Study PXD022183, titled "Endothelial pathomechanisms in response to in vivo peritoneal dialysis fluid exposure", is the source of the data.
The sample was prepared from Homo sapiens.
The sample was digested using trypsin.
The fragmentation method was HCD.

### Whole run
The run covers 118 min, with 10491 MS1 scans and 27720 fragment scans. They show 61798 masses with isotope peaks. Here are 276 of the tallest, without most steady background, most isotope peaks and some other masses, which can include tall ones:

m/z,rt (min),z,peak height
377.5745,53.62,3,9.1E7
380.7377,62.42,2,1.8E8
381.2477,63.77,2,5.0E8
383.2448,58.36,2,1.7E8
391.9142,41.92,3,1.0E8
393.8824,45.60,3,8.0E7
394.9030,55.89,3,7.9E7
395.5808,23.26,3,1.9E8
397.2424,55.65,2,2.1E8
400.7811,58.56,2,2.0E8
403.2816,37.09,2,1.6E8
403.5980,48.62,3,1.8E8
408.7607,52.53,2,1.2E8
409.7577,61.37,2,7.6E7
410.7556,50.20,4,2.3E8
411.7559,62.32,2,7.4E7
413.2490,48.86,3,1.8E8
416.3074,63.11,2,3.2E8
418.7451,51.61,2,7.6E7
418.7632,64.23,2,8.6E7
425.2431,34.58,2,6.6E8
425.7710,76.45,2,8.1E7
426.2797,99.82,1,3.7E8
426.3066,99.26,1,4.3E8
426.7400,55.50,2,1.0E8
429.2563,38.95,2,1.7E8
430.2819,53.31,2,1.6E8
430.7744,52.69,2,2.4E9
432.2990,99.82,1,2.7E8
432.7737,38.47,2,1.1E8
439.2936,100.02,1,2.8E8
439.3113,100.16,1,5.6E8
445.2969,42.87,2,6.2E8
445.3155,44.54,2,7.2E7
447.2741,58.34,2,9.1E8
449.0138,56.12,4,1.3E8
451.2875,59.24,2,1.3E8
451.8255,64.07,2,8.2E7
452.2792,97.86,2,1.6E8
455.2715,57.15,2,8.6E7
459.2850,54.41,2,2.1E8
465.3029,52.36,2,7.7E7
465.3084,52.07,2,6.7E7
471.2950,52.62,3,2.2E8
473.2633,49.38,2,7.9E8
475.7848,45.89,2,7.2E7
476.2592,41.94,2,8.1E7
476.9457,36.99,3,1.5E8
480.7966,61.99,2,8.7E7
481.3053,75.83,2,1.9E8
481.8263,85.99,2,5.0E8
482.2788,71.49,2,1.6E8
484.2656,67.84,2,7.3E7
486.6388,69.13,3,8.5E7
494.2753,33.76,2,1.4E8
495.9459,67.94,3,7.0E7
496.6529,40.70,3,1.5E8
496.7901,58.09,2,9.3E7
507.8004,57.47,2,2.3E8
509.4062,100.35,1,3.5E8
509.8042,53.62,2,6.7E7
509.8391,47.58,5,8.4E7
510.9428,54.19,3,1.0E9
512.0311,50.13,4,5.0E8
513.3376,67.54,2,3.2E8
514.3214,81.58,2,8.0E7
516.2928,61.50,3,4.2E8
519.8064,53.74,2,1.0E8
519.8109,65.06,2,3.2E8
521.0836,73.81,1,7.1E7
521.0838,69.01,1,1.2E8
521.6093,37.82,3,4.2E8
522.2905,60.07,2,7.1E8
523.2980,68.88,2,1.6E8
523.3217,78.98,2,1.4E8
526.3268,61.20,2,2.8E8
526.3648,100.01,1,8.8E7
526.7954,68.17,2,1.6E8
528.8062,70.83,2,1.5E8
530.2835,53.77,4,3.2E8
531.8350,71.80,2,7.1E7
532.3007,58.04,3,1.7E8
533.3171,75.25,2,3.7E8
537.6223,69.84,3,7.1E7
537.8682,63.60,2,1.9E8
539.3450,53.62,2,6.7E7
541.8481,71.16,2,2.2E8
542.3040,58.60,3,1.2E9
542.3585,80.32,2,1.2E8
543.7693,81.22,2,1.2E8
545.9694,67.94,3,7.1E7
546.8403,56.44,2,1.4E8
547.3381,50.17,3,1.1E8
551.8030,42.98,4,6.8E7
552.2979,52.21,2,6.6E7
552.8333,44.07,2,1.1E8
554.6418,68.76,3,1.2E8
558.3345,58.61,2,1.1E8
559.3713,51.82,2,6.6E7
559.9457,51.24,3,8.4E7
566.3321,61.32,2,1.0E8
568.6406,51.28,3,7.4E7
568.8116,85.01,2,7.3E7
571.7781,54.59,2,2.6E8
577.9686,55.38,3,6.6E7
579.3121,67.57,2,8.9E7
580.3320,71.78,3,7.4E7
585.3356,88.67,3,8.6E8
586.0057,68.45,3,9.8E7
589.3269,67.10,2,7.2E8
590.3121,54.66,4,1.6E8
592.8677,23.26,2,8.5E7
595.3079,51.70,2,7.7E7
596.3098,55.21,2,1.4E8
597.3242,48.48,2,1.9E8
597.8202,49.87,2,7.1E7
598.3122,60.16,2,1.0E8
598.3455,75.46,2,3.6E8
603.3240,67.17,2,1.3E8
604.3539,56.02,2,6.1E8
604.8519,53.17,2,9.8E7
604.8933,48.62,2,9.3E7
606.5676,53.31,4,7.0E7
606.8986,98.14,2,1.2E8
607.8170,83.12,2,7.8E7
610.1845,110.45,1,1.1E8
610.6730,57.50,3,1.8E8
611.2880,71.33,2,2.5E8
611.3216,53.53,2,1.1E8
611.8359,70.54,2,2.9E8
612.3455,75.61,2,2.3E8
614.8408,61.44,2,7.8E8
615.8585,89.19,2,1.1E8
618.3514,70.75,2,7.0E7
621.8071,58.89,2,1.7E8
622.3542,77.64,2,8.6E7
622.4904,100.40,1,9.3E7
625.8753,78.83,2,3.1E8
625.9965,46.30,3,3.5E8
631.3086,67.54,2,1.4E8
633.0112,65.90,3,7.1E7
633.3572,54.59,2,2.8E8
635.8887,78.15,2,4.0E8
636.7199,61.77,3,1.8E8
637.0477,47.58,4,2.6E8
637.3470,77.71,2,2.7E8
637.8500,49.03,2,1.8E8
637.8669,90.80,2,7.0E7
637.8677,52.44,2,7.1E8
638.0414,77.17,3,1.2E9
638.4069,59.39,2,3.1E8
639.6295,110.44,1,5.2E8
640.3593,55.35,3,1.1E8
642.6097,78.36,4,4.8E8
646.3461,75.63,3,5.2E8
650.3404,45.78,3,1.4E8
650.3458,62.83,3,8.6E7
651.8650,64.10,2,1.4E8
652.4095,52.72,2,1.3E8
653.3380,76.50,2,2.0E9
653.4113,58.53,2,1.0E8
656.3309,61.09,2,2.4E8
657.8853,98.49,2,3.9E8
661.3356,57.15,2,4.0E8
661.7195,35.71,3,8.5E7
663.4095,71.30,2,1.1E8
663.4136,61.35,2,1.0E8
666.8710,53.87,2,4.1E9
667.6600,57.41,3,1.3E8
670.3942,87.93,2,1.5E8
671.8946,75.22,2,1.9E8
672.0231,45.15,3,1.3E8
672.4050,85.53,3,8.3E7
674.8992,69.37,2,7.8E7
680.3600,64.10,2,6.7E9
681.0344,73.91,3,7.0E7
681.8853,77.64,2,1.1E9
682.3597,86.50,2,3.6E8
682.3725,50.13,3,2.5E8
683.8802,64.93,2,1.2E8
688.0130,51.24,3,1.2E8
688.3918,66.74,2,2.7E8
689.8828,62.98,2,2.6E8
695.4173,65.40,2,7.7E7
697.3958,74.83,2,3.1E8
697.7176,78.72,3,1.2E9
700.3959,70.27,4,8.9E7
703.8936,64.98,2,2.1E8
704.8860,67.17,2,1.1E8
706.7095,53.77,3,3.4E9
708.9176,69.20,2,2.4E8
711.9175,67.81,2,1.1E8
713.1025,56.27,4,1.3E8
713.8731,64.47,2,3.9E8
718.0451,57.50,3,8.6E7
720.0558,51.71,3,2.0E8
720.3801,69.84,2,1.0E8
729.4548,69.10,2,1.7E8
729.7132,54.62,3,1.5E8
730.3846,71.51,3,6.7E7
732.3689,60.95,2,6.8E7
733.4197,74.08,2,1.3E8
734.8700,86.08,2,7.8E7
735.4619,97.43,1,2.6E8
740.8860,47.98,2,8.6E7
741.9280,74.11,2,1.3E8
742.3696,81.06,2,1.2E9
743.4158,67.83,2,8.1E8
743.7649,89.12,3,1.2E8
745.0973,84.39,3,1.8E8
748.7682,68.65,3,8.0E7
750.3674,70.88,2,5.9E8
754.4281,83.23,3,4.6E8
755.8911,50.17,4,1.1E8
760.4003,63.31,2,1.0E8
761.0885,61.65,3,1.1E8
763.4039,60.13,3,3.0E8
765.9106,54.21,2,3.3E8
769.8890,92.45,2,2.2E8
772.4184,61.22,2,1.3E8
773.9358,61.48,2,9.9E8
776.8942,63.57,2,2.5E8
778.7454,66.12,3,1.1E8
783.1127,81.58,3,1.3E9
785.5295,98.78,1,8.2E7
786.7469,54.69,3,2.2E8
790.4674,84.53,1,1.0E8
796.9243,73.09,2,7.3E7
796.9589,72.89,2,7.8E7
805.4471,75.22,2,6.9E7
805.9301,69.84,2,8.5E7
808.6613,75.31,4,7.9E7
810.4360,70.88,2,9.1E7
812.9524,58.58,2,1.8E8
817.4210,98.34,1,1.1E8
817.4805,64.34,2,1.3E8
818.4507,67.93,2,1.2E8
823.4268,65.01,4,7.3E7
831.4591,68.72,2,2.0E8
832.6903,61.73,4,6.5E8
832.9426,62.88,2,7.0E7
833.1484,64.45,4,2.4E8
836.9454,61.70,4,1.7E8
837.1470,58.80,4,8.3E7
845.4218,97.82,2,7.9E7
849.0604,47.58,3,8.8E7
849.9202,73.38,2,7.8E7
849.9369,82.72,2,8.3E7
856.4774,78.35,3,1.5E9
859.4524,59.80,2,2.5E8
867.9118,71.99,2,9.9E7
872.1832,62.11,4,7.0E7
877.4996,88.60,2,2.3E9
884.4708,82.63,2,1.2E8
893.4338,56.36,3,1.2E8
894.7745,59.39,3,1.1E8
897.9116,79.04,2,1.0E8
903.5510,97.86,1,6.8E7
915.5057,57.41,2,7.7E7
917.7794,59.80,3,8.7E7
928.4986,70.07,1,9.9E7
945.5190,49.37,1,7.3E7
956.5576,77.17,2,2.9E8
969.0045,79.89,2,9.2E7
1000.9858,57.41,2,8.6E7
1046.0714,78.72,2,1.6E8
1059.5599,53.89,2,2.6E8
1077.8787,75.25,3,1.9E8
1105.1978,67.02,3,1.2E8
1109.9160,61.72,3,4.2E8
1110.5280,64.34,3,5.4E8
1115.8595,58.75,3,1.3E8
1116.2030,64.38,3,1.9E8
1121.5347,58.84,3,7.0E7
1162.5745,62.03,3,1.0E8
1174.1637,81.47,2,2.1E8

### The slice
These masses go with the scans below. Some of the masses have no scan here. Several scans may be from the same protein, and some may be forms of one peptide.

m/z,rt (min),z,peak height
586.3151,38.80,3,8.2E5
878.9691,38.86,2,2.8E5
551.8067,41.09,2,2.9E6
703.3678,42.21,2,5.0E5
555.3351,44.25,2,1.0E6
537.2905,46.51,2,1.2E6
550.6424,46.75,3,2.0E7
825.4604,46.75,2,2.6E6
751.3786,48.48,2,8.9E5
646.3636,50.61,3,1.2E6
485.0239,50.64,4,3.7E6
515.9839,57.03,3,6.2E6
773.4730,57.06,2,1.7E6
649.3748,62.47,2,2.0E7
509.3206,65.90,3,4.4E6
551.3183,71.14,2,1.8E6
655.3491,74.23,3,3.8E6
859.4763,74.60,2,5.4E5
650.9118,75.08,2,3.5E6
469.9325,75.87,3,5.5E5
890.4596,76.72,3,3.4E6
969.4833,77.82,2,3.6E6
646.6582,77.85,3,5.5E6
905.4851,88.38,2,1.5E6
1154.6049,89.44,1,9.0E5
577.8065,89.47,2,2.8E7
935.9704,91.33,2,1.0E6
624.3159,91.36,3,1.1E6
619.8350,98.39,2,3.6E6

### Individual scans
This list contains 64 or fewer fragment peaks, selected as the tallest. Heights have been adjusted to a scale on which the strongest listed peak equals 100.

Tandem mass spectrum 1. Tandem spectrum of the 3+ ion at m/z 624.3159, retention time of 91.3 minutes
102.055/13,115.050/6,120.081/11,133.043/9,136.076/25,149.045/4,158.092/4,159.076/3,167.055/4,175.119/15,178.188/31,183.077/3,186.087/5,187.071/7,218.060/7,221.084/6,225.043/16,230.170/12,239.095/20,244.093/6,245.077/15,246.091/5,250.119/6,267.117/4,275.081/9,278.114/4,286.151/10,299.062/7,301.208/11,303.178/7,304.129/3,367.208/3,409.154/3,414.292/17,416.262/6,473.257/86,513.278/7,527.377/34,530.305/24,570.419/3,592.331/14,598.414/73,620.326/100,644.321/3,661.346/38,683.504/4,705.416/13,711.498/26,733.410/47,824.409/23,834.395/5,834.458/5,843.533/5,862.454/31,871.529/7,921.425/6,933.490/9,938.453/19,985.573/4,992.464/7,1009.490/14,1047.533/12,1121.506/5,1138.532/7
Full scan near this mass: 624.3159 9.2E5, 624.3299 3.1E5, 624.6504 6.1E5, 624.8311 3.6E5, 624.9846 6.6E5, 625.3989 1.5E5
First choice: (tmt)-AGDFLEANYMNLQR
Conf.: 99%
Alternative assignments: none close
Protein: Complement C3 (C3, P01024)
Annotation: 620.33: b4, 473.26: b3, 733.41: b5, 661.35: y5, 862.45: b6, 136.08: Y immonium, 530.31: y4, 824.41: y6, 938.45: y7, 175.12: y1, 1009.49: y8, 592.33: a4, 102.06: E immonium, 705.42: a5, 1047.53: b8, 230.17: intact tag, 301.21: b1, 120.08: F immonium, 286.15: y2-NH3, 933.49: b7, 1138.53: y9, 992.46: y8-NH3, 303.18: y2, 513.28: y4-NH3, 416.26: y3, 921.43: y7-NH3, 250.12: internal NY-CO, 1121.51: y9-NH3, 246.09: internal MN, 834.46: a6, 186.09: internal AN, 158.09: y1-NH3, 278.11: internal NY, 409.15: internal NYM, 644.32: y5-NH3

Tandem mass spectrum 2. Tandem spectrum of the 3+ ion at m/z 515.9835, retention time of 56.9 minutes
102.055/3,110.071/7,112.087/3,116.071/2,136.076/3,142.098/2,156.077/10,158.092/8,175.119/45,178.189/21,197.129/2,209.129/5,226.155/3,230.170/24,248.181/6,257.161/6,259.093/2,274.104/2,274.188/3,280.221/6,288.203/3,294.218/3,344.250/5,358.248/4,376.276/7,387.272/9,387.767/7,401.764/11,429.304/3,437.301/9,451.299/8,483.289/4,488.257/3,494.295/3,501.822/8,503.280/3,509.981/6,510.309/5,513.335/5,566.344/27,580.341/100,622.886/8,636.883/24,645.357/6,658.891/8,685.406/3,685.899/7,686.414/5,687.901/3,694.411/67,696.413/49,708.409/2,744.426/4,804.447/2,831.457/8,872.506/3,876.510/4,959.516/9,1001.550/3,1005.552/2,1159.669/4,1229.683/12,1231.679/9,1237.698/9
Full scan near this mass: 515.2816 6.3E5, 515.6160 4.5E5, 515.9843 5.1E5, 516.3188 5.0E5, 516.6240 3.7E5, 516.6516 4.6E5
First choice: (tmt)-K(tmt)QSVEEIVR
Conf.: 99%
Alternative assignments: none close
Protein: Phosphoglucomutase-like protein 5 (PGM5, Q15124)
Annotation: 580.34: b6(2+), 175.12: y1, 230.17: intact tag, 636.88: b7(2+), 401.76: b3(2+), 387.27: y3, 959.52: y8, 831.46: y7, 451.30: b4(2+), 158.09: y1-NH3, 257.16: y2-NH3, 645.36: y5, 509.98: prec-H2O(3+), 510.31: prec-NH3(3+), 686.41: b8(2+), 1159.67: b6, 358.25: b2(2+), 744.43: y6, 294.22: b1(2+), 102.06: E immonium, 112.09: R-NH3 immonium, 274.19: y2, 259.09: internal EE

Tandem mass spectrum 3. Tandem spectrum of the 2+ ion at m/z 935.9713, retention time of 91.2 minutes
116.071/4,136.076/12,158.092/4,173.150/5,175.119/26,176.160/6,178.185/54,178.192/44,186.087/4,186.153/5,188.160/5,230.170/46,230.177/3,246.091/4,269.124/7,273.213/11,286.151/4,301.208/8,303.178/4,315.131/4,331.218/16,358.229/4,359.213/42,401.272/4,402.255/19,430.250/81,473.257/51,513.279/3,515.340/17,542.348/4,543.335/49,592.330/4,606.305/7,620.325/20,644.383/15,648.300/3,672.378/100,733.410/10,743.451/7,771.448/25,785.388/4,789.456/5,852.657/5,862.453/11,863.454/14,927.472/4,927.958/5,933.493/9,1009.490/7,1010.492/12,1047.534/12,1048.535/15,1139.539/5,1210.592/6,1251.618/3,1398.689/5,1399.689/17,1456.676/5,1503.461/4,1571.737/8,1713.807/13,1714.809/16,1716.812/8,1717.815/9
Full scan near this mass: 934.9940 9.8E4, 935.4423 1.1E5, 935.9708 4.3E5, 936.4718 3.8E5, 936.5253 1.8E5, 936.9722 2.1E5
Same neutral mass as scan 1, in a different charge state and at about the same time. Recurring here: that scan's b4, b5, b6, b7, b8, y1, y2 and y8.
First choice: (tmt)-AGDFLEANYMNLQR
Conf.: 99%
Alternative assignments: none close
Protein: Complement C3 (C3, P01024)
Annotation: 473.26: b3, 230.17: intact tag, 175.12: y1, 620.33: b4, 1048.54: b8 iso1, 1047.53: b8, 136.08: Y immonium, 862.45: b6, 273.21: a1, 733.41: b5, 933.49: b7, 301.21: b1, 1009.49: y8, 1210.59: b9, 1398.69: y11, 303.18: y2, 592.33: a4, 286.15: y2-NH3, 158.09: y1-NH3, 315.13: internal EAN, 358.23: b2, 1251.62: y10, 513.28: y4-NH3

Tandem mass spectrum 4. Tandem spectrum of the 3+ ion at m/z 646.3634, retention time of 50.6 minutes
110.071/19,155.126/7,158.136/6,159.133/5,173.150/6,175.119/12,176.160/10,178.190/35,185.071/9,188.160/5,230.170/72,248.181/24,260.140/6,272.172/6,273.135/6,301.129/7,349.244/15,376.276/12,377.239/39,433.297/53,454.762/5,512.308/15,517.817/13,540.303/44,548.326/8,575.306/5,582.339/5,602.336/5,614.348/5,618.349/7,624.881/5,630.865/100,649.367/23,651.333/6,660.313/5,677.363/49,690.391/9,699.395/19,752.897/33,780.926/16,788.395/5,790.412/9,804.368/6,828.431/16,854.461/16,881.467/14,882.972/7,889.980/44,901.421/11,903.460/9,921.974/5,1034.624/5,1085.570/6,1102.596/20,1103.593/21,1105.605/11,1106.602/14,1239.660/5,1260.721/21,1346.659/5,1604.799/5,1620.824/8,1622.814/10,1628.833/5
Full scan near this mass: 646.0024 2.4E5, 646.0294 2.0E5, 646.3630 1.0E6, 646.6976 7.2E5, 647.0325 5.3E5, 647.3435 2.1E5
First choice: (tmt)-FYHPEK(tmt)EDGK(tmt)
Conf.: 99%
Alternative assignments: none close
Protein: Complement C3 (C3, P01024)
Annotation: 630.87: b6(2+), 230.17: intact tag, 433.30: y2, 677.36: b3, 540.30: b2, 377.24: b1, 752.90: b8(2+), 649.37: a3, 1260.72: b6, 699.40: y8(2+), 110.07: H immonium, 828.43: internal PEK(tmt)ED, 780.93: y9(2+), 512.31: a2, 349.24: a1, 517.82: y5(2+), 376.28: y1, 903.46: b5, 690.39: y8-H2O(2+), 548.33: y3, 301.13: internal YH, 273.14: internal YH-CO, 582.34: y6(2+), 1034.62: y5, 602.34: internal K(tmt)ED

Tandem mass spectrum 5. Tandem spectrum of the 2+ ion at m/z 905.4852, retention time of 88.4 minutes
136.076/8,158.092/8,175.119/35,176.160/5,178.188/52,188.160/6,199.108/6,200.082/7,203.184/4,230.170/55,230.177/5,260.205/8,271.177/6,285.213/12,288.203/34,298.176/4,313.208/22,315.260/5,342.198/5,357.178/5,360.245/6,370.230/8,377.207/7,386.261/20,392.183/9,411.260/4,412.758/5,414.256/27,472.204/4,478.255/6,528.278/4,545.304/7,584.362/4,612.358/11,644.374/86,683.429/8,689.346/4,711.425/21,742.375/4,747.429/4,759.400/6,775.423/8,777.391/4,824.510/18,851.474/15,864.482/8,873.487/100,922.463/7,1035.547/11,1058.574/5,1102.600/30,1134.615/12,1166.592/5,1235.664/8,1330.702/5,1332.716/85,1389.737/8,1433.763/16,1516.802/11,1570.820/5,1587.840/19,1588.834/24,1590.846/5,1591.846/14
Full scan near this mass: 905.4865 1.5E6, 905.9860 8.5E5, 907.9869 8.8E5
First choice: (tmt)-M(ox)TPTVLYDVQELR
Conf.: 99%
Alternative assignments: none close
Protein: Annexin A4 (ANXA4, P09525)
Annotation: 873.49: prec-CH4SO(2+), 644.37: y5, 1332.72: y11, 230.17: intact tag, 175.12: y1, 288.20: y2, 1102.60: b8-CH4SO, 414.26: b2-CH4SO, 711.43: b5-CH4SO, 824.51: b6-CH4SO, 1433.76: y12, 1134.62: y9, 1035.55: y8, 612.36: b4-CH4SO, 392.18: internal LYD, 775.42: b5, 158.09: y1-NH3, 136.08: Y immonium, 1235.66: y10, 377.21: b1, 545.30: y4, 922.46: y7, 478.26: b2, 759.40: y6, 271.18: y2-NH3, 357.18: internal VQE, 1166.59: b8, 742.38: y6-NH3, 298.18: internal PTV, 411.26: internal PTVL, 528.28: y4-NH3, 747.43: a5, 472.20: internal DVQE

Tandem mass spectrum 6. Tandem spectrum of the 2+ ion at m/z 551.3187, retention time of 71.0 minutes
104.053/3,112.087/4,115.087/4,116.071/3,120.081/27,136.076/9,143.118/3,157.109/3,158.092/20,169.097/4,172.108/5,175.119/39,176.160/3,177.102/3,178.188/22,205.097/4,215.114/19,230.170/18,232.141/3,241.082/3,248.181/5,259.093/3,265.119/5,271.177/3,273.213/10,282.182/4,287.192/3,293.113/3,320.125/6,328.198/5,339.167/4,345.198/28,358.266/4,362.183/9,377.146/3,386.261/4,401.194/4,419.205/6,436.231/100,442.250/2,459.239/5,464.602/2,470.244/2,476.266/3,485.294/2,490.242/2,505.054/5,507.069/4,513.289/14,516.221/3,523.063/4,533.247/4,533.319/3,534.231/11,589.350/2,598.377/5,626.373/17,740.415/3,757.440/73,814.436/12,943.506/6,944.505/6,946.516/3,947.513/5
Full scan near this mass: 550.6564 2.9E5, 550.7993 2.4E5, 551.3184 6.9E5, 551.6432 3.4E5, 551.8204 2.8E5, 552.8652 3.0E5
First choice: (tmt)-DPAIMGLR
Conf.: 99%
Alternative assignments: none close
Protein: Ferry endosomal RAB5 effector complex subunit 3 (FERRY3, Q9NQ89)
Annotation: 757.44: y7, 175.12: y1, 345.20: b1, 158.09: y1-NH3, 230.17: intact tag, 626.37: b4, 513.29: b3, 814.44: b6, 459.24: y4-NH3, 598.38: a4, 328.20: y3-NH3, 282.18: internal PAI, 112.09: R-NH3 immonium, 476.27: y4, 740.42: y7-NH3, 271.18: y2-NH3, 157.11: y1-H2O, 104.05: M immonium, 589.35: y5, 442.25: b2, 485.29: a3, 470.24: internal PAIMG

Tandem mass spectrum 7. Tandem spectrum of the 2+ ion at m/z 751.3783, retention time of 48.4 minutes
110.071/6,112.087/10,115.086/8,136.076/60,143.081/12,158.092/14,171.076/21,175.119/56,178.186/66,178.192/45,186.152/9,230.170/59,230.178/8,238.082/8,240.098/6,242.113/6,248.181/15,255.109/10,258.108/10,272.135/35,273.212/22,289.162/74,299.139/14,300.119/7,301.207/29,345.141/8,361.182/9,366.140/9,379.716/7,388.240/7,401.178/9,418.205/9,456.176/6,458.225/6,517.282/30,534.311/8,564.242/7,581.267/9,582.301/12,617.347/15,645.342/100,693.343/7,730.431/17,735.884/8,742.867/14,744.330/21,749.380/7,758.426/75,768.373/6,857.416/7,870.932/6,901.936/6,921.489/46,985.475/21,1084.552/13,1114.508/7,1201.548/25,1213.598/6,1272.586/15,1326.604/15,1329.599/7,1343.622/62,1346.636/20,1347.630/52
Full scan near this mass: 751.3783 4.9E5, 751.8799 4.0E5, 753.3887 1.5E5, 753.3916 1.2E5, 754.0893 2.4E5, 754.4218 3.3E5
First choice: (tmt)-ASEQIYYENR
Conf.: 99%
Alternative assignments: none close
Protein: Anthrax toxin receptor 1 (ANTXR1, Q9H6X2)
Annotation: 645.34: b4, 758.43: b5, 289.16: y2, 136.08: Y immonium, 230.17: intact tag, 175.12: y1, 921.49: b6, 272.14: y2-NH3, 517.28: b3, 301.21: b1, 1201.55: y9, 273.21: a1, 744.33: y5, 985.48: y7, 730.43: a5, 617.35: a4, 742.87: prec-NH3(2+), 158.09: y1-NH3, 1084.55: b7, 112.09: R-NH3 immonium, 258.11: internal EQ, 418.21: y3, 401.18: y3-NH3, 581.27: y4, 345.14: internal SEQ, 857.42: y6, 564.24: y4-NH3, 1114.51: y8, 388.24: b2, 458.23: internal SEQI, 1213.60: b8, 240.10: internal EQ-H2O, 456.18: internal YYE

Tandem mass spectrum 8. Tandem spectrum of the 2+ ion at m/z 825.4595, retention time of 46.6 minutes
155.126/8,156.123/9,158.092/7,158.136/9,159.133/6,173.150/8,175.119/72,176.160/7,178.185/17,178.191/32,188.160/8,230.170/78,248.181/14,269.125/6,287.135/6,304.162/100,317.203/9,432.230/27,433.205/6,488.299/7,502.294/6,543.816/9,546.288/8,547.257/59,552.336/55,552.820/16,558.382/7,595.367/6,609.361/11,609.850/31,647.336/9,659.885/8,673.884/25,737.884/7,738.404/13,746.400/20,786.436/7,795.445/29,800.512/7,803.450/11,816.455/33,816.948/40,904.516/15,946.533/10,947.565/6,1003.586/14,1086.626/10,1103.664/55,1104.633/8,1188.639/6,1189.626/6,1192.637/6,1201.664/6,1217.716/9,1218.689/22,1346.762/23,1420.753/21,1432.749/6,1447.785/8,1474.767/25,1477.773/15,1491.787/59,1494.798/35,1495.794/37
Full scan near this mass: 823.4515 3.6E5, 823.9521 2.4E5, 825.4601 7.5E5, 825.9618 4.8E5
First choice: (tmt)-SDDK(tmt)VTLEER
Conf.: 99%
Alternative assignments: none close
Protein: Complement C3 (C3, P01024)
Annotation: 304.16: y2, 230.17: intact tag, 175.12: y1, 547.26: b3, 1103.66: y7, 552.34: y7(2+), 816.95: prec-NH3(2+), 816.46: prec-H2O(2+), 609.85: y8(2+), 432.23: b2, 673.88: b8(2+), 1346.76: b8, 1218.69: y8, 746.40: y6, 552.82: b6(2+), 904.52: b4, 1003.59: b5, 738.40: b9(2+), 609.36: b7(2+), 1086.63: b6-H2O, 1217.72: b7, 543.82: b6-H2O(2+), 647.34: y5, 317.20: b1, 546.29: y4, 1104.63: b6, 158.09: y1-NH3, 558.38: internal K(tmt)VT, 1201.66: y8-NH3, 433.21: y3, 502.29: b5(2+), 287.14: y2-NH3

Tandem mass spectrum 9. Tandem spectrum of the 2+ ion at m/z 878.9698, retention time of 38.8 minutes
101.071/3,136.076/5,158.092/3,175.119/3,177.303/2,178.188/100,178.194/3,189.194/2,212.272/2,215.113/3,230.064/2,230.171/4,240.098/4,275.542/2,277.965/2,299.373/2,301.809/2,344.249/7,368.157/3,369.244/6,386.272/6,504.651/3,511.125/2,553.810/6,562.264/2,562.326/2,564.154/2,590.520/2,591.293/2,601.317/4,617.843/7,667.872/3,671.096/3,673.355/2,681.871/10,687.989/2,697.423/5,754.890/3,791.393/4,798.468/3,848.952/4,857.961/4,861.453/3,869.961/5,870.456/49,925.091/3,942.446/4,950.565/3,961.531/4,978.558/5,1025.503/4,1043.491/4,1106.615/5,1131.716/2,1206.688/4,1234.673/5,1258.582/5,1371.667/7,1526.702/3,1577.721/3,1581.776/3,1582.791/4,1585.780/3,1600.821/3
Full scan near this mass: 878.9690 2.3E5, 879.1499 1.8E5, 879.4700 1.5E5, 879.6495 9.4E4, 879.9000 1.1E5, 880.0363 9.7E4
First choice: (tmt)-RISQTYQQQYGR
Conf.: 99%
Alternative assignments: none close
Protein: Annexin A4 (ANXA4, P09525)
Annotation: 870.46: prec-NH3(2+), 681.87: b9(2+), 1371.67: y11, 617.84: b8(2+), 553.81: b7(2+), 386.27: b1, 1234.67: b8, 869.96: prec-H2O(2+), 1258.58: y10, 697.42: b4-NH3, 978.56: b6, 136.08: Y immonium, 1106.62: b7, 1206.69: a8, 942.45: y7, 1043.49: y8, 230.17: intact tag, 961.53: b6-NH3, 798.47: b5-NH3, 215.11: y2-NH3, 101.07: Q immonium, 175.12: y1, 950.57: a6, 158.09: y1-NH3, 754.89: b10-NH3(2+), 673.36: b9-NH3(2+)

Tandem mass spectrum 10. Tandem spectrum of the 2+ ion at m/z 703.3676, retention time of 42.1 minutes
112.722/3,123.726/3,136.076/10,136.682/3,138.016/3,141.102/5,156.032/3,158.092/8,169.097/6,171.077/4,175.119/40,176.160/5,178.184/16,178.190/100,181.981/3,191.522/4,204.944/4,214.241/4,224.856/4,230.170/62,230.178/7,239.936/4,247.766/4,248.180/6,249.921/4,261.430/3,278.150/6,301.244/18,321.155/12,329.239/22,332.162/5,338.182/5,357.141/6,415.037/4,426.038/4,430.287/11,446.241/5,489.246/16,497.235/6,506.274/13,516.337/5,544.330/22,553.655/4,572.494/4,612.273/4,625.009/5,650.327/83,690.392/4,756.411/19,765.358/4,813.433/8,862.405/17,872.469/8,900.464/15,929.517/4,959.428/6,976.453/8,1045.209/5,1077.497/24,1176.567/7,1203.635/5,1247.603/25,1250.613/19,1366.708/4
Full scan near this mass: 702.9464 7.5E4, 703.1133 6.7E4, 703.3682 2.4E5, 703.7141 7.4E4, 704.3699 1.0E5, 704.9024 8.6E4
First choice: (tmt)-VTNPDGSPAYR
Conf.: 99%
Alternative assignments: none close
Protein: Complement C3 (C3, P01024)
Annotation: 650.33: y6, 230.17: intact tag, 175.12: y1, 1077.50: y10, 329.24: b1, 544.33: b3, 756.41: b5, 301.24: a1, 862.41: y8, 489.25: y4-NH3, 900.46: b7, 506.27: y4, 321.16: y2-NH3, 430.29: b2, 136.08: Y immonium, 158.09: y1-NH3, 872.47: a7, 976.45: y9, 813.43: b6, 169.10: internal PA, 959.43: y9-NH3, 357.14: internal PDGS, 516.34: a3, 332.16: internal PAY, 141.10: internal PA-CO, 338.18: y2, 765.36: y7

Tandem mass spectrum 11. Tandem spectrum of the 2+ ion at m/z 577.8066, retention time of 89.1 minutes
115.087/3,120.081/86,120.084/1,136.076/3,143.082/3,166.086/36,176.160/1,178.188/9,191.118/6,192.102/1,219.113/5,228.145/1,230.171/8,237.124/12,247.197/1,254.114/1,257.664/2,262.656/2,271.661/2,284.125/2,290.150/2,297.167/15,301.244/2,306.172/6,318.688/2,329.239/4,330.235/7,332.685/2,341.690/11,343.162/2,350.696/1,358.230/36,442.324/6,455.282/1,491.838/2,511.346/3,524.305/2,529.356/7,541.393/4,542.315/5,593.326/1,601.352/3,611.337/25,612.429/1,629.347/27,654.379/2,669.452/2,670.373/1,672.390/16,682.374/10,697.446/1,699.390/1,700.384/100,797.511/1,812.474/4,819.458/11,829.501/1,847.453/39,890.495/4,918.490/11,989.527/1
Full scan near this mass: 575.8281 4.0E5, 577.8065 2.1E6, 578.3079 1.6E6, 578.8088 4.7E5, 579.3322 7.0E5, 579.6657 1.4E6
First choice: (tmt)-QPSSAFAAF
Conf.: 99%
Alternative assignments: none close
Protein: Complement C3 (C3, P01024)
Annotation: 700.38: b5, 120.08: F immonium, 847.45: b6, 166.09: y1, 358.23: b1, 629.35: b4, 611.34: b4-H2O, 672.39: a5, 237.12: y2, 819.46: a6, 918.49: b7, 682.37: b5-H2O, 230.17: intact tag, 330.24: a1, 542.32: b3, 219.11: y2-H2O, 890.50: a7, 601.35: a4, 115.09: internal AA-CO, 143.08: internal AA, 524.31: b3-H2O, 290.15: y3-H2O, 343.16: internal PSSA, 455.28: b2, 989.53: b8

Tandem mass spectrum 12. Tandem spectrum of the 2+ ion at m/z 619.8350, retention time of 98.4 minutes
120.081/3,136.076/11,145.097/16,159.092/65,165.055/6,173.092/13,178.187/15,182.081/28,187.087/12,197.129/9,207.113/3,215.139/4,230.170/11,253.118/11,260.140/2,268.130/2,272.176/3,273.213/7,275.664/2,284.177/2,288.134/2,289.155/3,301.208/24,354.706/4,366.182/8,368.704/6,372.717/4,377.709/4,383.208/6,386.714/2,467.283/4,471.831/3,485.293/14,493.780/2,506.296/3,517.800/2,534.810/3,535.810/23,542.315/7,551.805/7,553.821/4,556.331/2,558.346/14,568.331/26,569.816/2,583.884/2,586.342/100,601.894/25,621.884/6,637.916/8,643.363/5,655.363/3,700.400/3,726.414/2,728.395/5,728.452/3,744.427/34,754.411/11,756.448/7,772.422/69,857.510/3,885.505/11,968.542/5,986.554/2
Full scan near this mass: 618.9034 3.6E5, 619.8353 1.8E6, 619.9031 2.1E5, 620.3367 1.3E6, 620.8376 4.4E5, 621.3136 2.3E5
First choice: (tmt)-APSTWLTAY
Conf.: 99%
Alternative assignments: none close
Protein: Complement C3 (C3, P01024)
Annotation: 586.34: b4, 772.42: b5, 159.09: W immonium, 744.43: a5, 182.08: y1, 568.33: b4-H2O, 301.21: b1, 145.10: internal TA-CO, 558.35: a4, 485.29: b3, 173.09: internal TA, 885.51: b6, 230.17: intact tag, 754.41: b5-H2O, 136.08: Y immonium, 253.12: y2, 197.13: internal LT-H2O, 273.21: a1, 968.54: b7-H2O, 467.28: b3-H2O, 215.14: internal LT, 857.51: a6, 986.55: b7, 288.13: internal TW, 260.14: internal TW-CO

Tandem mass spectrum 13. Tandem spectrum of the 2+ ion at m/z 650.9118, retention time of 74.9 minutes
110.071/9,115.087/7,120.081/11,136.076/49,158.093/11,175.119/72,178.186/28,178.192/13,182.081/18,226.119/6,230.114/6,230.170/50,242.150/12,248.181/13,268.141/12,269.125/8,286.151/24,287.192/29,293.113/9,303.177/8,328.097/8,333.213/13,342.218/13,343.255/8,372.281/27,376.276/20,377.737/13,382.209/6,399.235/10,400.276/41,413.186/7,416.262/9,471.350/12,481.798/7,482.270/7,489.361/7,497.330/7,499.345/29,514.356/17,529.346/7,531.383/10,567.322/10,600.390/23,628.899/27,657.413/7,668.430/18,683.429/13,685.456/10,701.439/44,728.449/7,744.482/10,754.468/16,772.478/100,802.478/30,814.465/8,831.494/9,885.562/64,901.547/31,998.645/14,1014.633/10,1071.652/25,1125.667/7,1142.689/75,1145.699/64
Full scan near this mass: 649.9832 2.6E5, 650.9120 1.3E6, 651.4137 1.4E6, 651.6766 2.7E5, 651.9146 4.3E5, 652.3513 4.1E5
First choice: (tmt)-GLVTTAIIQR
Conf.: 99%
Alternative assignments: none close
Protein: Translation initiation factor IF-2, mitochondrial (MTIF2, P46199)
Annotation: 772.48: b6, 175.12: y1, 885.56: b7, 230.17: intact tag, 701.44: b5, 400.28: b2, 901.55: y8, 802.48: y7, 287.19: b1, 499.35: b3, 372.28: a2, 286.15: y2-NH3, 600.39: b4, 754.47: b6-H2O, 998.65: b8, 683.43: b5-H2O, 471.35: a3, 242.15: internal IQ, 158.09: y1-NH3, 1014.63: y9, 744.48: a6, 399.24: y3-NH3, 416.26: y3, 303.18: y2, 529.35: y4

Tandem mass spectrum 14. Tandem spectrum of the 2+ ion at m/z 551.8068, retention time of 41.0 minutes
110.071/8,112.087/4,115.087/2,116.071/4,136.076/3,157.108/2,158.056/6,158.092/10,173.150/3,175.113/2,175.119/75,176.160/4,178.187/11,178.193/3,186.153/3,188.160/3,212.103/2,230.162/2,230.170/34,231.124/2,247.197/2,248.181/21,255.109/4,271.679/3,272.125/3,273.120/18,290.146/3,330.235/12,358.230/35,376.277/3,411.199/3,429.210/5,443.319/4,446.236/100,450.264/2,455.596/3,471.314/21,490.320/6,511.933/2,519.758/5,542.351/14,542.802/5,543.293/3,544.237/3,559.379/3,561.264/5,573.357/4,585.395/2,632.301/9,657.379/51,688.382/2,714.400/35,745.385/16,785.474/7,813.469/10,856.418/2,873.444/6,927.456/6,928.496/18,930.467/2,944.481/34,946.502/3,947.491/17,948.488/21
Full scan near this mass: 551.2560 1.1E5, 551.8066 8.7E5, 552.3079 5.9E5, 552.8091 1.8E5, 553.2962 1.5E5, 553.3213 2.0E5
First choice: (tmt)-QLAN(deam)GVDR
Conf.: 99%
Alternative assignments: none close
Protein: Complement C3 (C3, P01024)
Annotation: 446.24: y4, 175.12: y1, 657.38: b4, 714.40: b5, 358.23: b1, 230.17: intact tag, 471.31: b2, 273.12: y2-NH3, 928.50: b7, 745.39: y7, 542.35: b3, 330.24: a1, 158.09: y1-NH3, 813.47: b6, 632.30: y6, 785.47: a6, 429.21: y4-NH3, 542.80: prec-H2O(2+), 561.26: y5, 112.09: R-NH3 immonium, 443.32: a2, 290.15: y2, 543.29: prec-NH3(2+), 544.24: y5-NH3, 272.13: internal N(deam)GV, 157.11: y1-H2O

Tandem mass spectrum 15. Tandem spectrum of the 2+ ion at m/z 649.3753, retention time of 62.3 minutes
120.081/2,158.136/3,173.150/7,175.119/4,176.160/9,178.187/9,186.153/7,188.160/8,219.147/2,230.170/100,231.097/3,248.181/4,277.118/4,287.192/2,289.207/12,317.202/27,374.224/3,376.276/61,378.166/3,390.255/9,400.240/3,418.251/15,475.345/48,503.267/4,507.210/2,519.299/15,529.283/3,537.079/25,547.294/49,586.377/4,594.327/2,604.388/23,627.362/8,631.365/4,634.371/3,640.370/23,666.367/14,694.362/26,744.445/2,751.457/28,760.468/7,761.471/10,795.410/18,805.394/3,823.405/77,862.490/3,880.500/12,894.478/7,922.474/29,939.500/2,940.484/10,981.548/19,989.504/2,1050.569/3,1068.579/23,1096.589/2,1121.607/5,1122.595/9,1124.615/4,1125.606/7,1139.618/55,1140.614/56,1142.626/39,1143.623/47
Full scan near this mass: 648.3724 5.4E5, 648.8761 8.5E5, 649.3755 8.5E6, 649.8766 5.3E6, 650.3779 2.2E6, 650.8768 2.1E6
First choice: (tmt)-STEFEVK(tmt)
Conf.: 99%
Alternative assignments: none close
Protein: Complement C3 (C3, P01024)
Annotation: 230.17: intact tag, 823.41: b5, 376.28: y1, 547.29: b3, 475.35: y2, 922.47: b6, 751.46: y4, 317.20: b1, 694.36: b4, 640.37: prec-H2O(2+), 604.39: y3, 981.55: y6, 795.41: a5, 519.30: a3, 418.25: b2, 666.37: a4, 289.21: a1, 880.50: y5, 390.26: a2, 894.48: a6, 277.12: internal EF, 586.38: y3-H2O, 529.28: b3-H2O, 862.49: y5-H2O, 805.39: b5-H2O, 231.10: internal TE, 378.17: internal TEF, 400.24: b2-H2O, 120.08: F immonium, 507.21: internal TEFE

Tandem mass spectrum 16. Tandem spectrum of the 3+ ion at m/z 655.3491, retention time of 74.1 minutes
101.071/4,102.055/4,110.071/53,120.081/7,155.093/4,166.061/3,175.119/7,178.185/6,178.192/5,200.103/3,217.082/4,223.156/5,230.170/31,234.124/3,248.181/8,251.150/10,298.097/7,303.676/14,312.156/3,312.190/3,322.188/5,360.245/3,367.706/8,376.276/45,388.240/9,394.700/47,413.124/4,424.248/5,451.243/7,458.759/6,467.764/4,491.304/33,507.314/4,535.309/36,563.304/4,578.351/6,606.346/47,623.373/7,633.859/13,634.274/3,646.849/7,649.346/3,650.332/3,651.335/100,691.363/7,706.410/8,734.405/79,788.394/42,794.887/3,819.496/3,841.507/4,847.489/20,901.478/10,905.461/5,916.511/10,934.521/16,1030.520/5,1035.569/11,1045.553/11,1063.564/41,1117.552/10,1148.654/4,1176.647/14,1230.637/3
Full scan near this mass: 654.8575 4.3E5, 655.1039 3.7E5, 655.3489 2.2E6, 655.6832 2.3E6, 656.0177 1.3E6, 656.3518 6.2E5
First choice: (tmt)-GTFAQLSELHC(cam)DK(tmt)
Conf.: 99%
Alternative assignments: none close
Protein: Hemoglobin subunit gamma-2 (HBG2, P69892) (or a close relative)
Annotation: 651.34: y3, 734.41: b5, 110.07: H immonium, 606.35: b4, 394.70: y4(2+), 376.28: y1, 788.39: y4, 1063.56: b8, 535.31: b3, 491.30: y2, 230.17: intact tag, 847.49: b6, 934.52: b7, 1176.65: b9, 1035.57: a8, 1045.55: b8-H2O, 1117.55: y7, 916.51: b7-H2O, 901.48: y5, 251.15: internal LH, 388.24: b2, 706.41: a5, 451.24: y5(2+), 120.08: F immonium, 298.10: internal HC(cam), 578.35: a4, 1030.52: y6, 223.16: internal LH-CO, 413.12: internal HC(cam)D, 217.08: internal SE, 101.07: Q immonium, 507.31: a3, 1148.65: a9, 102.06: E immonium, 1230.64: y8, 649.35: prec-H2O(3+), 794.89: b12(2+), 200.10: internal AQ, 360.25: a2, 819.50: a6

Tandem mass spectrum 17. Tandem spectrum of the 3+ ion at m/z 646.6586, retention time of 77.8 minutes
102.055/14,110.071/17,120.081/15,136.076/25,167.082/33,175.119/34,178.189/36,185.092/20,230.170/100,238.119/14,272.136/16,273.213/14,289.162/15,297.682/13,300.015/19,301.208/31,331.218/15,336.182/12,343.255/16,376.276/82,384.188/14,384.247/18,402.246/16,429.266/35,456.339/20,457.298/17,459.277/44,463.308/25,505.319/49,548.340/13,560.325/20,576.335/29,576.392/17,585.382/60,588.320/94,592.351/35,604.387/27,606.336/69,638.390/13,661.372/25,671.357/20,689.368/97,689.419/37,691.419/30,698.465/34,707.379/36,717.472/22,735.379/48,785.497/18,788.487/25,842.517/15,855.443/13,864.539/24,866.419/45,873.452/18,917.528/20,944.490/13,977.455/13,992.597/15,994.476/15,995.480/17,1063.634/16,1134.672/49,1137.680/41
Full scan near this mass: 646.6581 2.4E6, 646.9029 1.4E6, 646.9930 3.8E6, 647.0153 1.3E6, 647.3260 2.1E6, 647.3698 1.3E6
First choice: (tmt)-TQETPSAQMEGFLNR
Conf.: 99%
Alternative assignments: none close
Protein: Spectrin beta chain, non-erythrocytic 1 (SPTBN1, Q01082)
Annotation: 230.17: intact tag, 689.37: b4, 588.32: b3, 606.34: y5, 735.38: y6, 866.42: y7, 459.28: b2, 175.12: y1, 661.37: a4, 560.33: a3, 671.36: b4-H2O, 873.45: b6, 995.48: y8 iso1, 402.25: y3, 272.14: y2-NH3, 331.22: b1, 289.16: y2, 994.48: y8, 120.08: F immonium, 384.19: internal PSAQ, 102.06: E immonium, 855.44: b6-H2O, 944.49: b7, 977.46: y8-NH3

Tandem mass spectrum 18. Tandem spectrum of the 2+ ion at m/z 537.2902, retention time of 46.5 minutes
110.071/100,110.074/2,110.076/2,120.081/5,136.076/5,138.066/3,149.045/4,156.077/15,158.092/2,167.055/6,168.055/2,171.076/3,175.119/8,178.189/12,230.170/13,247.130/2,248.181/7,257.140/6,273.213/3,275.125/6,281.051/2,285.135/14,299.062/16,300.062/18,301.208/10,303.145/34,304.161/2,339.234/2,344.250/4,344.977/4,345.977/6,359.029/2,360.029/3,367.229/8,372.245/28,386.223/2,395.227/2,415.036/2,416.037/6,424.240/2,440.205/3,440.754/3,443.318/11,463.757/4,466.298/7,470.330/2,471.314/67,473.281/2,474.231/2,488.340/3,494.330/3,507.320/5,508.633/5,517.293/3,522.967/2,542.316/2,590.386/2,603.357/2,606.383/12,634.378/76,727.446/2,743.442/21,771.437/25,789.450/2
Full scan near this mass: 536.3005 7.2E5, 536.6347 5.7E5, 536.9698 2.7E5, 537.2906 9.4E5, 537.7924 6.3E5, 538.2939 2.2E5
First choice: (tmt)-AAVYHHF
Conf.: 85%
Alternative assignments: something else 15%
Protein: Complement C3 (C3, P01024)
Annotation: 110.07: H immonium, 634.38: b4, 471.31: b3, 303.15: y2, 372.25: b2, 771.44: b5, 743.44: a5, 285.14: y2-H2O, 230.17: intact tag, 606.38: a4, 443.32: a3, 301.21: b1, 275.13: internal HH, 120.08: F immonium, 136.08: Y immonium, 344.25: a2, 273.21: a1, 440.21: y3, 386.22: b5(2+), 247.13: internal HH-CO

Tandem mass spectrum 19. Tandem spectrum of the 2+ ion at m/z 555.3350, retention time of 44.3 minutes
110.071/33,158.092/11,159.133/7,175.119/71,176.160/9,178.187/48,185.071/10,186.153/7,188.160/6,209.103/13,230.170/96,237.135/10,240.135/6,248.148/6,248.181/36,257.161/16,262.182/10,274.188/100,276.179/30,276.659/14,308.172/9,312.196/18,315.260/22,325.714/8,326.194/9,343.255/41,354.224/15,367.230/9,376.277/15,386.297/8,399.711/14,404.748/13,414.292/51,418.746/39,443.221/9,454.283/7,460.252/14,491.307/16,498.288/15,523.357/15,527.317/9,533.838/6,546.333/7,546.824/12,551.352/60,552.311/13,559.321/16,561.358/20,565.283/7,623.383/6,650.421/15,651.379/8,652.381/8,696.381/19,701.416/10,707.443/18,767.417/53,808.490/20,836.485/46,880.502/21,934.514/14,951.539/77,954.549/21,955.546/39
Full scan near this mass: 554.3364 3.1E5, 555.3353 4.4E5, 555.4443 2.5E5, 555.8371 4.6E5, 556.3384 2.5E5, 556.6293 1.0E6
First choice: (tmt)-LAHVGEVR
Conf.: 99%
Alternative assignments: none close
Protein: Serpin B9 (SERPINB9, P50453)
Annotation: 274.19: y2, 230.17: intact tag, 175.12: y1, 551.35: b3, 767.42: y7, 414.29: b2, 836.49: b6, 343.26: b1, 418.75: b6(2+), 110.07: H immonium, 315.26: a1, 808.49: a6, 696.38: y6, 707.44: b5, 257.16: y2-NH3, 559.32: y5, 523.36: a3, 650.42: b4, 354.22: b5(2+), 460.25: y4, 209.10: internal AH, 546.82: prec-NH3(2+), 158.09: y1-NH3, 237.14: internal HV, 443.22: y4-NH3, 308.17: internal AHV, 386.30: a2, 325.71: b4(2+), 546.33: prec-H2O(2+)

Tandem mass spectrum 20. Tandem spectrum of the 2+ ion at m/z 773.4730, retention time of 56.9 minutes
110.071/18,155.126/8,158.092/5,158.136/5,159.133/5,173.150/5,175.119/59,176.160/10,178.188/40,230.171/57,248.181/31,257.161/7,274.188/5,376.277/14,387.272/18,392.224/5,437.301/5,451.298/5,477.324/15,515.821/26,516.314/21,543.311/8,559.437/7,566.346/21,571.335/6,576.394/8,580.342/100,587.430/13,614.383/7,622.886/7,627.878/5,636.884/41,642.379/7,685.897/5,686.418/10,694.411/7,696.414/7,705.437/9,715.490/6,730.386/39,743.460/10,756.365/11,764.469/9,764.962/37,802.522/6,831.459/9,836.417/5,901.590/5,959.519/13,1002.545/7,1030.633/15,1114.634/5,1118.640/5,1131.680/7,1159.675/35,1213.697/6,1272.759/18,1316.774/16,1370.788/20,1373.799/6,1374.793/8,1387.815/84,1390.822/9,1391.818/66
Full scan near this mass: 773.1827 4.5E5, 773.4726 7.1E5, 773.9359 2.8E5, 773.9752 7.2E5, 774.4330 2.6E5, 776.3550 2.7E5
Same neutral mass as scan 2, at another charge and at about the same time. The peaks in common include scan 2's b6(2+), b7(2+), b8(2+), y1, y2, y3, y7 and y8.
First choice: (tmt)-K(tmt)QSVEEIVR
Conf.: 99%
Alternative assignments: none close
Protein: Phosphoglucomutase-like protein 5 (PGM5, Q15124)
Annotation: 580.34: b6(2+), 175.12: y1, 230.17: intact tag, 636.88: b7(2+), 764.96: prec-NH3(2+), 1159.68: b6, 515.82: b5(2+), 516.31: y4, 387.27: y3, 1272.76: b7, 1030.63: b5, 959.52: y8, 587.43: b1, 686.42: b8(2+), 831.46: y7, 764.47: prec-H2O(2+), 1131.68: a6, 559.44: a1, 257.16: y2-NH3, 715.49: b2, 571.34: b6-H2O(2+), 802.52: b3, 901.59: b4, 274.19: y2, 158.09: y1-NH3, 627.88: b7-H2O(2+), 451.30: b4(2+)

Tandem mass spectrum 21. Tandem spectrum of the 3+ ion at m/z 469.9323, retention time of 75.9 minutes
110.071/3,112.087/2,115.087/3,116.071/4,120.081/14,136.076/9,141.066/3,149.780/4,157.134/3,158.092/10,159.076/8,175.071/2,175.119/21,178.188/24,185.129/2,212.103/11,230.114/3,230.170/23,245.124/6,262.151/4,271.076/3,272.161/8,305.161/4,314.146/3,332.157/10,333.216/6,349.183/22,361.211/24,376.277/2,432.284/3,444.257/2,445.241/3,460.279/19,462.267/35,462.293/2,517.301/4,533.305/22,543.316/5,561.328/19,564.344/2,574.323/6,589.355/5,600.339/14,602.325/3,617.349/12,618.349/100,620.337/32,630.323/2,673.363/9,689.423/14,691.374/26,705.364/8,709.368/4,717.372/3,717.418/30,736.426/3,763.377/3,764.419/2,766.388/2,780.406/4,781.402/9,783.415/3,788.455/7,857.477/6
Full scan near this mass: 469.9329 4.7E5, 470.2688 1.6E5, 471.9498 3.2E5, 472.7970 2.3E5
First choice: (tmt)-MVTGVASALSSR
Conf.: 99%
Alternative assignments: none close
Protein: Hemoglobin subunit gamma-2 (HBG2, P69892) (or a close relative)
Annotation: 618.35: b4, 462.27: y4, 620.34: y6, 717.42: b5, 691.37: y7, 361.21: b1, 230.17: intact tag, 533.31: y5, 349.18: y3, 175.12: y1, 561.33: b3, 460.28: b2, 689.42: a5, 600.34: b4-H2O, 212.10: internal ASA-H2O, 158.09: y1-NH3, 332.16: y3-NH3, 673.36: y7-H2O, 272.16: internal SAL, 159.08: internal TG, 788.46: b6, 857.48: b7-H2O, 245.12: y2-NH3, 333.22: a1, 543.32: b3-H2O, 262.15: y2, 141.07: internal TG-H2O, 230.11: internal ASA, 432.28: a2, 445.24: y4-NH3, 157.13: internal AL-CO, 602.33: y6-H2O, 185.13: internal AL, 175.07: internal SS, 112.09: R-NH3 immonium, 444.26: y4-H2O

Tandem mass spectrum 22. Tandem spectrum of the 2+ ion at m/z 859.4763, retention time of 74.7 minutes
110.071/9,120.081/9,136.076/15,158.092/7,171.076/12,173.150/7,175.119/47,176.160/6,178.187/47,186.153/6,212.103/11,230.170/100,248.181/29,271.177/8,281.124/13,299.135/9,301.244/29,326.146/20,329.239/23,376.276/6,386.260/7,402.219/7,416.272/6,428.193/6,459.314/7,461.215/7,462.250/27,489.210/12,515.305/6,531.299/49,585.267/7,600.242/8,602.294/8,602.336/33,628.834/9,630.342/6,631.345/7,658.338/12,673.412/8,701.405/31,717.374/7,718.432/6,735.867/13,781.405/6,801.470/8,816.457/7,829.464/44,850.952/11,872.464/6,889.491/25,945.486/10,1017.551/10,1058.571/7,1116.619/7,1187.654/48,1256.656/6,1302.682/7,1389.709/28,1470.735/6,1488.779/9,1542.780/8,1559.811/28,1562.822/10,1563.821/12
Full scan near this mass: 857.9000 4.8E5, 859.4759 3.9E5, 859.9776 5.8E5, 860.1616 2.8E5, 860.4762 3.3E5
First choice: (tmt)-VSDAVQPNNYLIR
Conf.: 99%
Alternative assignments: none close
Protein: Plakophilin-4 (PKP4, Q99569)
Annotation: 230.17: intact tag, 531.30: b3, 1187.65: y10, 175.12: y1, 829.46: b6, 602.34: b4, 701.41: b5, 301.24: a1, 1389.71: y12, 889.49: y7, 329.24: b1, 326.15: internal PNN, 136.08: Y immonium, 489.21: internal PNNY, 212.10: internal PN, 1017.55: y8, 602.29: internal PNNYL, 801.47: a6, 673.41: a5, 271.18: y2-NH3, 158.09: y1-NH3, 1116.62: y9, 1302.68: y11, 872.46: y7-NH3, 416.27: b2

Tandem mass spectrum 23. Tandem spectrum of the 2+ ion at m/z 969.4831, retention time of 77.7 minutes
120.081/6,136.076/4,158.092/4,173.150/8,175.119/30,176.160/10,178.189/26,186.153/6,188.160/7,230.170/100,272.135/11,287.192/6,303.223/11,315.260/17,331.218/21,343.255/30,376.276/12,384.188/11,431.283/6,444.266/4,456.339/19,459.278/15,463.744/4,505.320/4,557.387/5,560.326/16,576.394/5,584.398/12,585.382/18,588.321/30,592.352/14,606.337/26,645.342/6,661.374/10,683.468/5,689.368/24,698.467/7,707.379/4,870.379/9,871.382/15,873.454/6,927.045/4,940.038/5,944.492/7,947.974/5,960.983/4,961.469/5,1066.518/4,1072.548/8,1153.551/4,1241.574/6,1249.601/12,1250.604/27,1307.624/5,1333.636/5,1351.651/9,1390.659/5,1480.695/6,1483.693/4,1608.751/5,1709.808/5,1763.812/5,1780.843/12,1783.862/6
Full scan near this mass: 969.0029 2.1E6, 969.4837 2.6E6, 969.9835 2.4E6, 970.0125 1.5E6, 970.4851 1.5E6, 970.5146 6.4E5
The same neutral mass as scan 17, at another charge and at about the same time. The peaks in common include that scan's b1, b2, b3, b4, b6, b7, y1 and y5.
First choice: (tmt)-TQETPSAQMEGFLNR
Conf.: 99%
Alternative assignments: none close
Protein: Spectrin beta chain, non-erythrocytic 1 (SPTBN1, Q01082)
Annotation: 230.17: intact tag, 588.32: b3, 175.12: y1, 606.34: y5, 689.37: b4, 331.22: b1, 560.33: a3, 459.28: b2, 1249.60: y11, 272.14: y2-NH3, 303.22: a1, 384.19: internal PSAQ, 661.37: a4, 1072.55: b8, 944.49: b7, 431.28: a2, 120.08: F immonium, 873.45: b6, 158.09: y1-NH3

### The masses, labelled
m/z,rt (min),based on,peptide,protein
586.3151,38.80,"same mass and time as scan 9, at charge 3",(tmt)-RISQTYQQQYGR,ANXA4
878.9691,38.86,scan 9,(tmt)-RISQTYQQQYGR,ANXA4
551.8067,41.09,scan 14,(tmt)-QLAN(deam)GVDR,C3
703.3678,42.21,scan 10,(tmt)-VTNPDGSPAYR,C3
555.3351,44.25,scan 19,(tmt)-LAHVGEVR,SERPINB9
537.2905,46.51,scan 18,(tmt)-AAVYHHF,C3
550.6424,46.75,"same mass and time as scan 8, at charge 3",(tmt)-SDDK(tmt)VTLEER,C3
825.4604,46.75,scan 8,(tmt)-SDDK(tmt)VTLEER,C3
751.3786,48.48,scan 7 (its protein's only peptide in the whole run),(tmt)-ASEQIYYENR,ANTXR1 (rests on one peptide)
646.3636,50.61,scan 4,(tmt)-FYHPEK(tmt)EDGK(tmt),C3
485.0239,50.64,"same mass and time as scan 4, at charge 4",(tmt)-FYHPEK(tmt)EDGK(tmt),C3
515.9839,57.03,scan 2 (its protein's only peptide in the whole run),(tmt)-K(tmt)QSVEEIVR,PGM5 (rests on one peptide)
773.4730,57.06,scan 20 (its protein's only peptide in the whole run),(tmt)-K(tmt)QSVEEIVR,PGM5 (rests on one peptide)
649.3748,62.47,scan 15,(tmt)-STEFEVK(tmt),C3
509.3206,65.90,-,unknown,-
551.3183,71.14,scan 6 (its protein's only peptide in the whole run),(tmt)-DPAIMGLR,FERRY3 (rests on one peptide)
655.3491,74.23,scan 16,(tmt)-GTFAQLSELHC(cam)DK(tmt),HBG2 (or a close relative)
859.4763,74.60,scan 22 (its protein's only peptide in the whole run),(tmt)-VSDAVQPNNYLIR,PKP4 (rests on one peptide)
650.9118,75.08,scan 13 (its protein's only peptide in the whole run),(tmt)-GLVTTAIIQR,MTIF2 (rests on one peptide)
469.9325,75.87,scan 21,(tmt)-MVTGVASALSSR,HBG2 (or a close relative)
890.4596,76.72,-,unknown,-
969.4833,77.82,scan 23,(tmt)-TQETPSAQMEGFLNR,SPTBN1
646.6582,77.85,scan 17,(tmt)-TQETPSAQMEGFLNR,SPTBN1
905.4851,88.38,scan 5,(tmt)-M(ox)TPTVLYDVQELR,ANXA4
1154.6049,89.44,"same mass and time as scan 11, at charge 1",(tmt)-QPSSAFAAF,C3
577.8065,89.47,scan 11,(tmt)-QPSSAFAAF,C3
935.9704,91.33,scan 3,(tmt)-AGDFLEANYMNLQR,C3
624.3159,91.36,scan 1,(tmt)-AGDFLEANYMNLQR,C3
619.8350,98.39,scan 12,(tmt)-APSTWLTAY,C3

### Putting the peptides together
- Scans 1, 3, 4, 8, 10, 11, 12, 14, 15 and 18: 9 peptides of Complement C3 (C3, P01024). These scans cover residues 219-225, 376-386, 914-920, 1061-1069, 1073-1081, 1172-1185, 1420-1427, 1492-1501 and 1523-1532 of its 1663 residues.
- Scans 5 and 9: 2 peptides of Annexin A4 (ANXA4, P09525). These scans cover residues 84-96 and 123-134 of its 319 residues.
- Scans 16 and 21: 2 peptides of Hemoglobin subunit gamma-2 (HBG2, P69892). These scans cover residues 84-96 and 134-145 of its 147 residues. 1 of the peptides could also come from a close relative.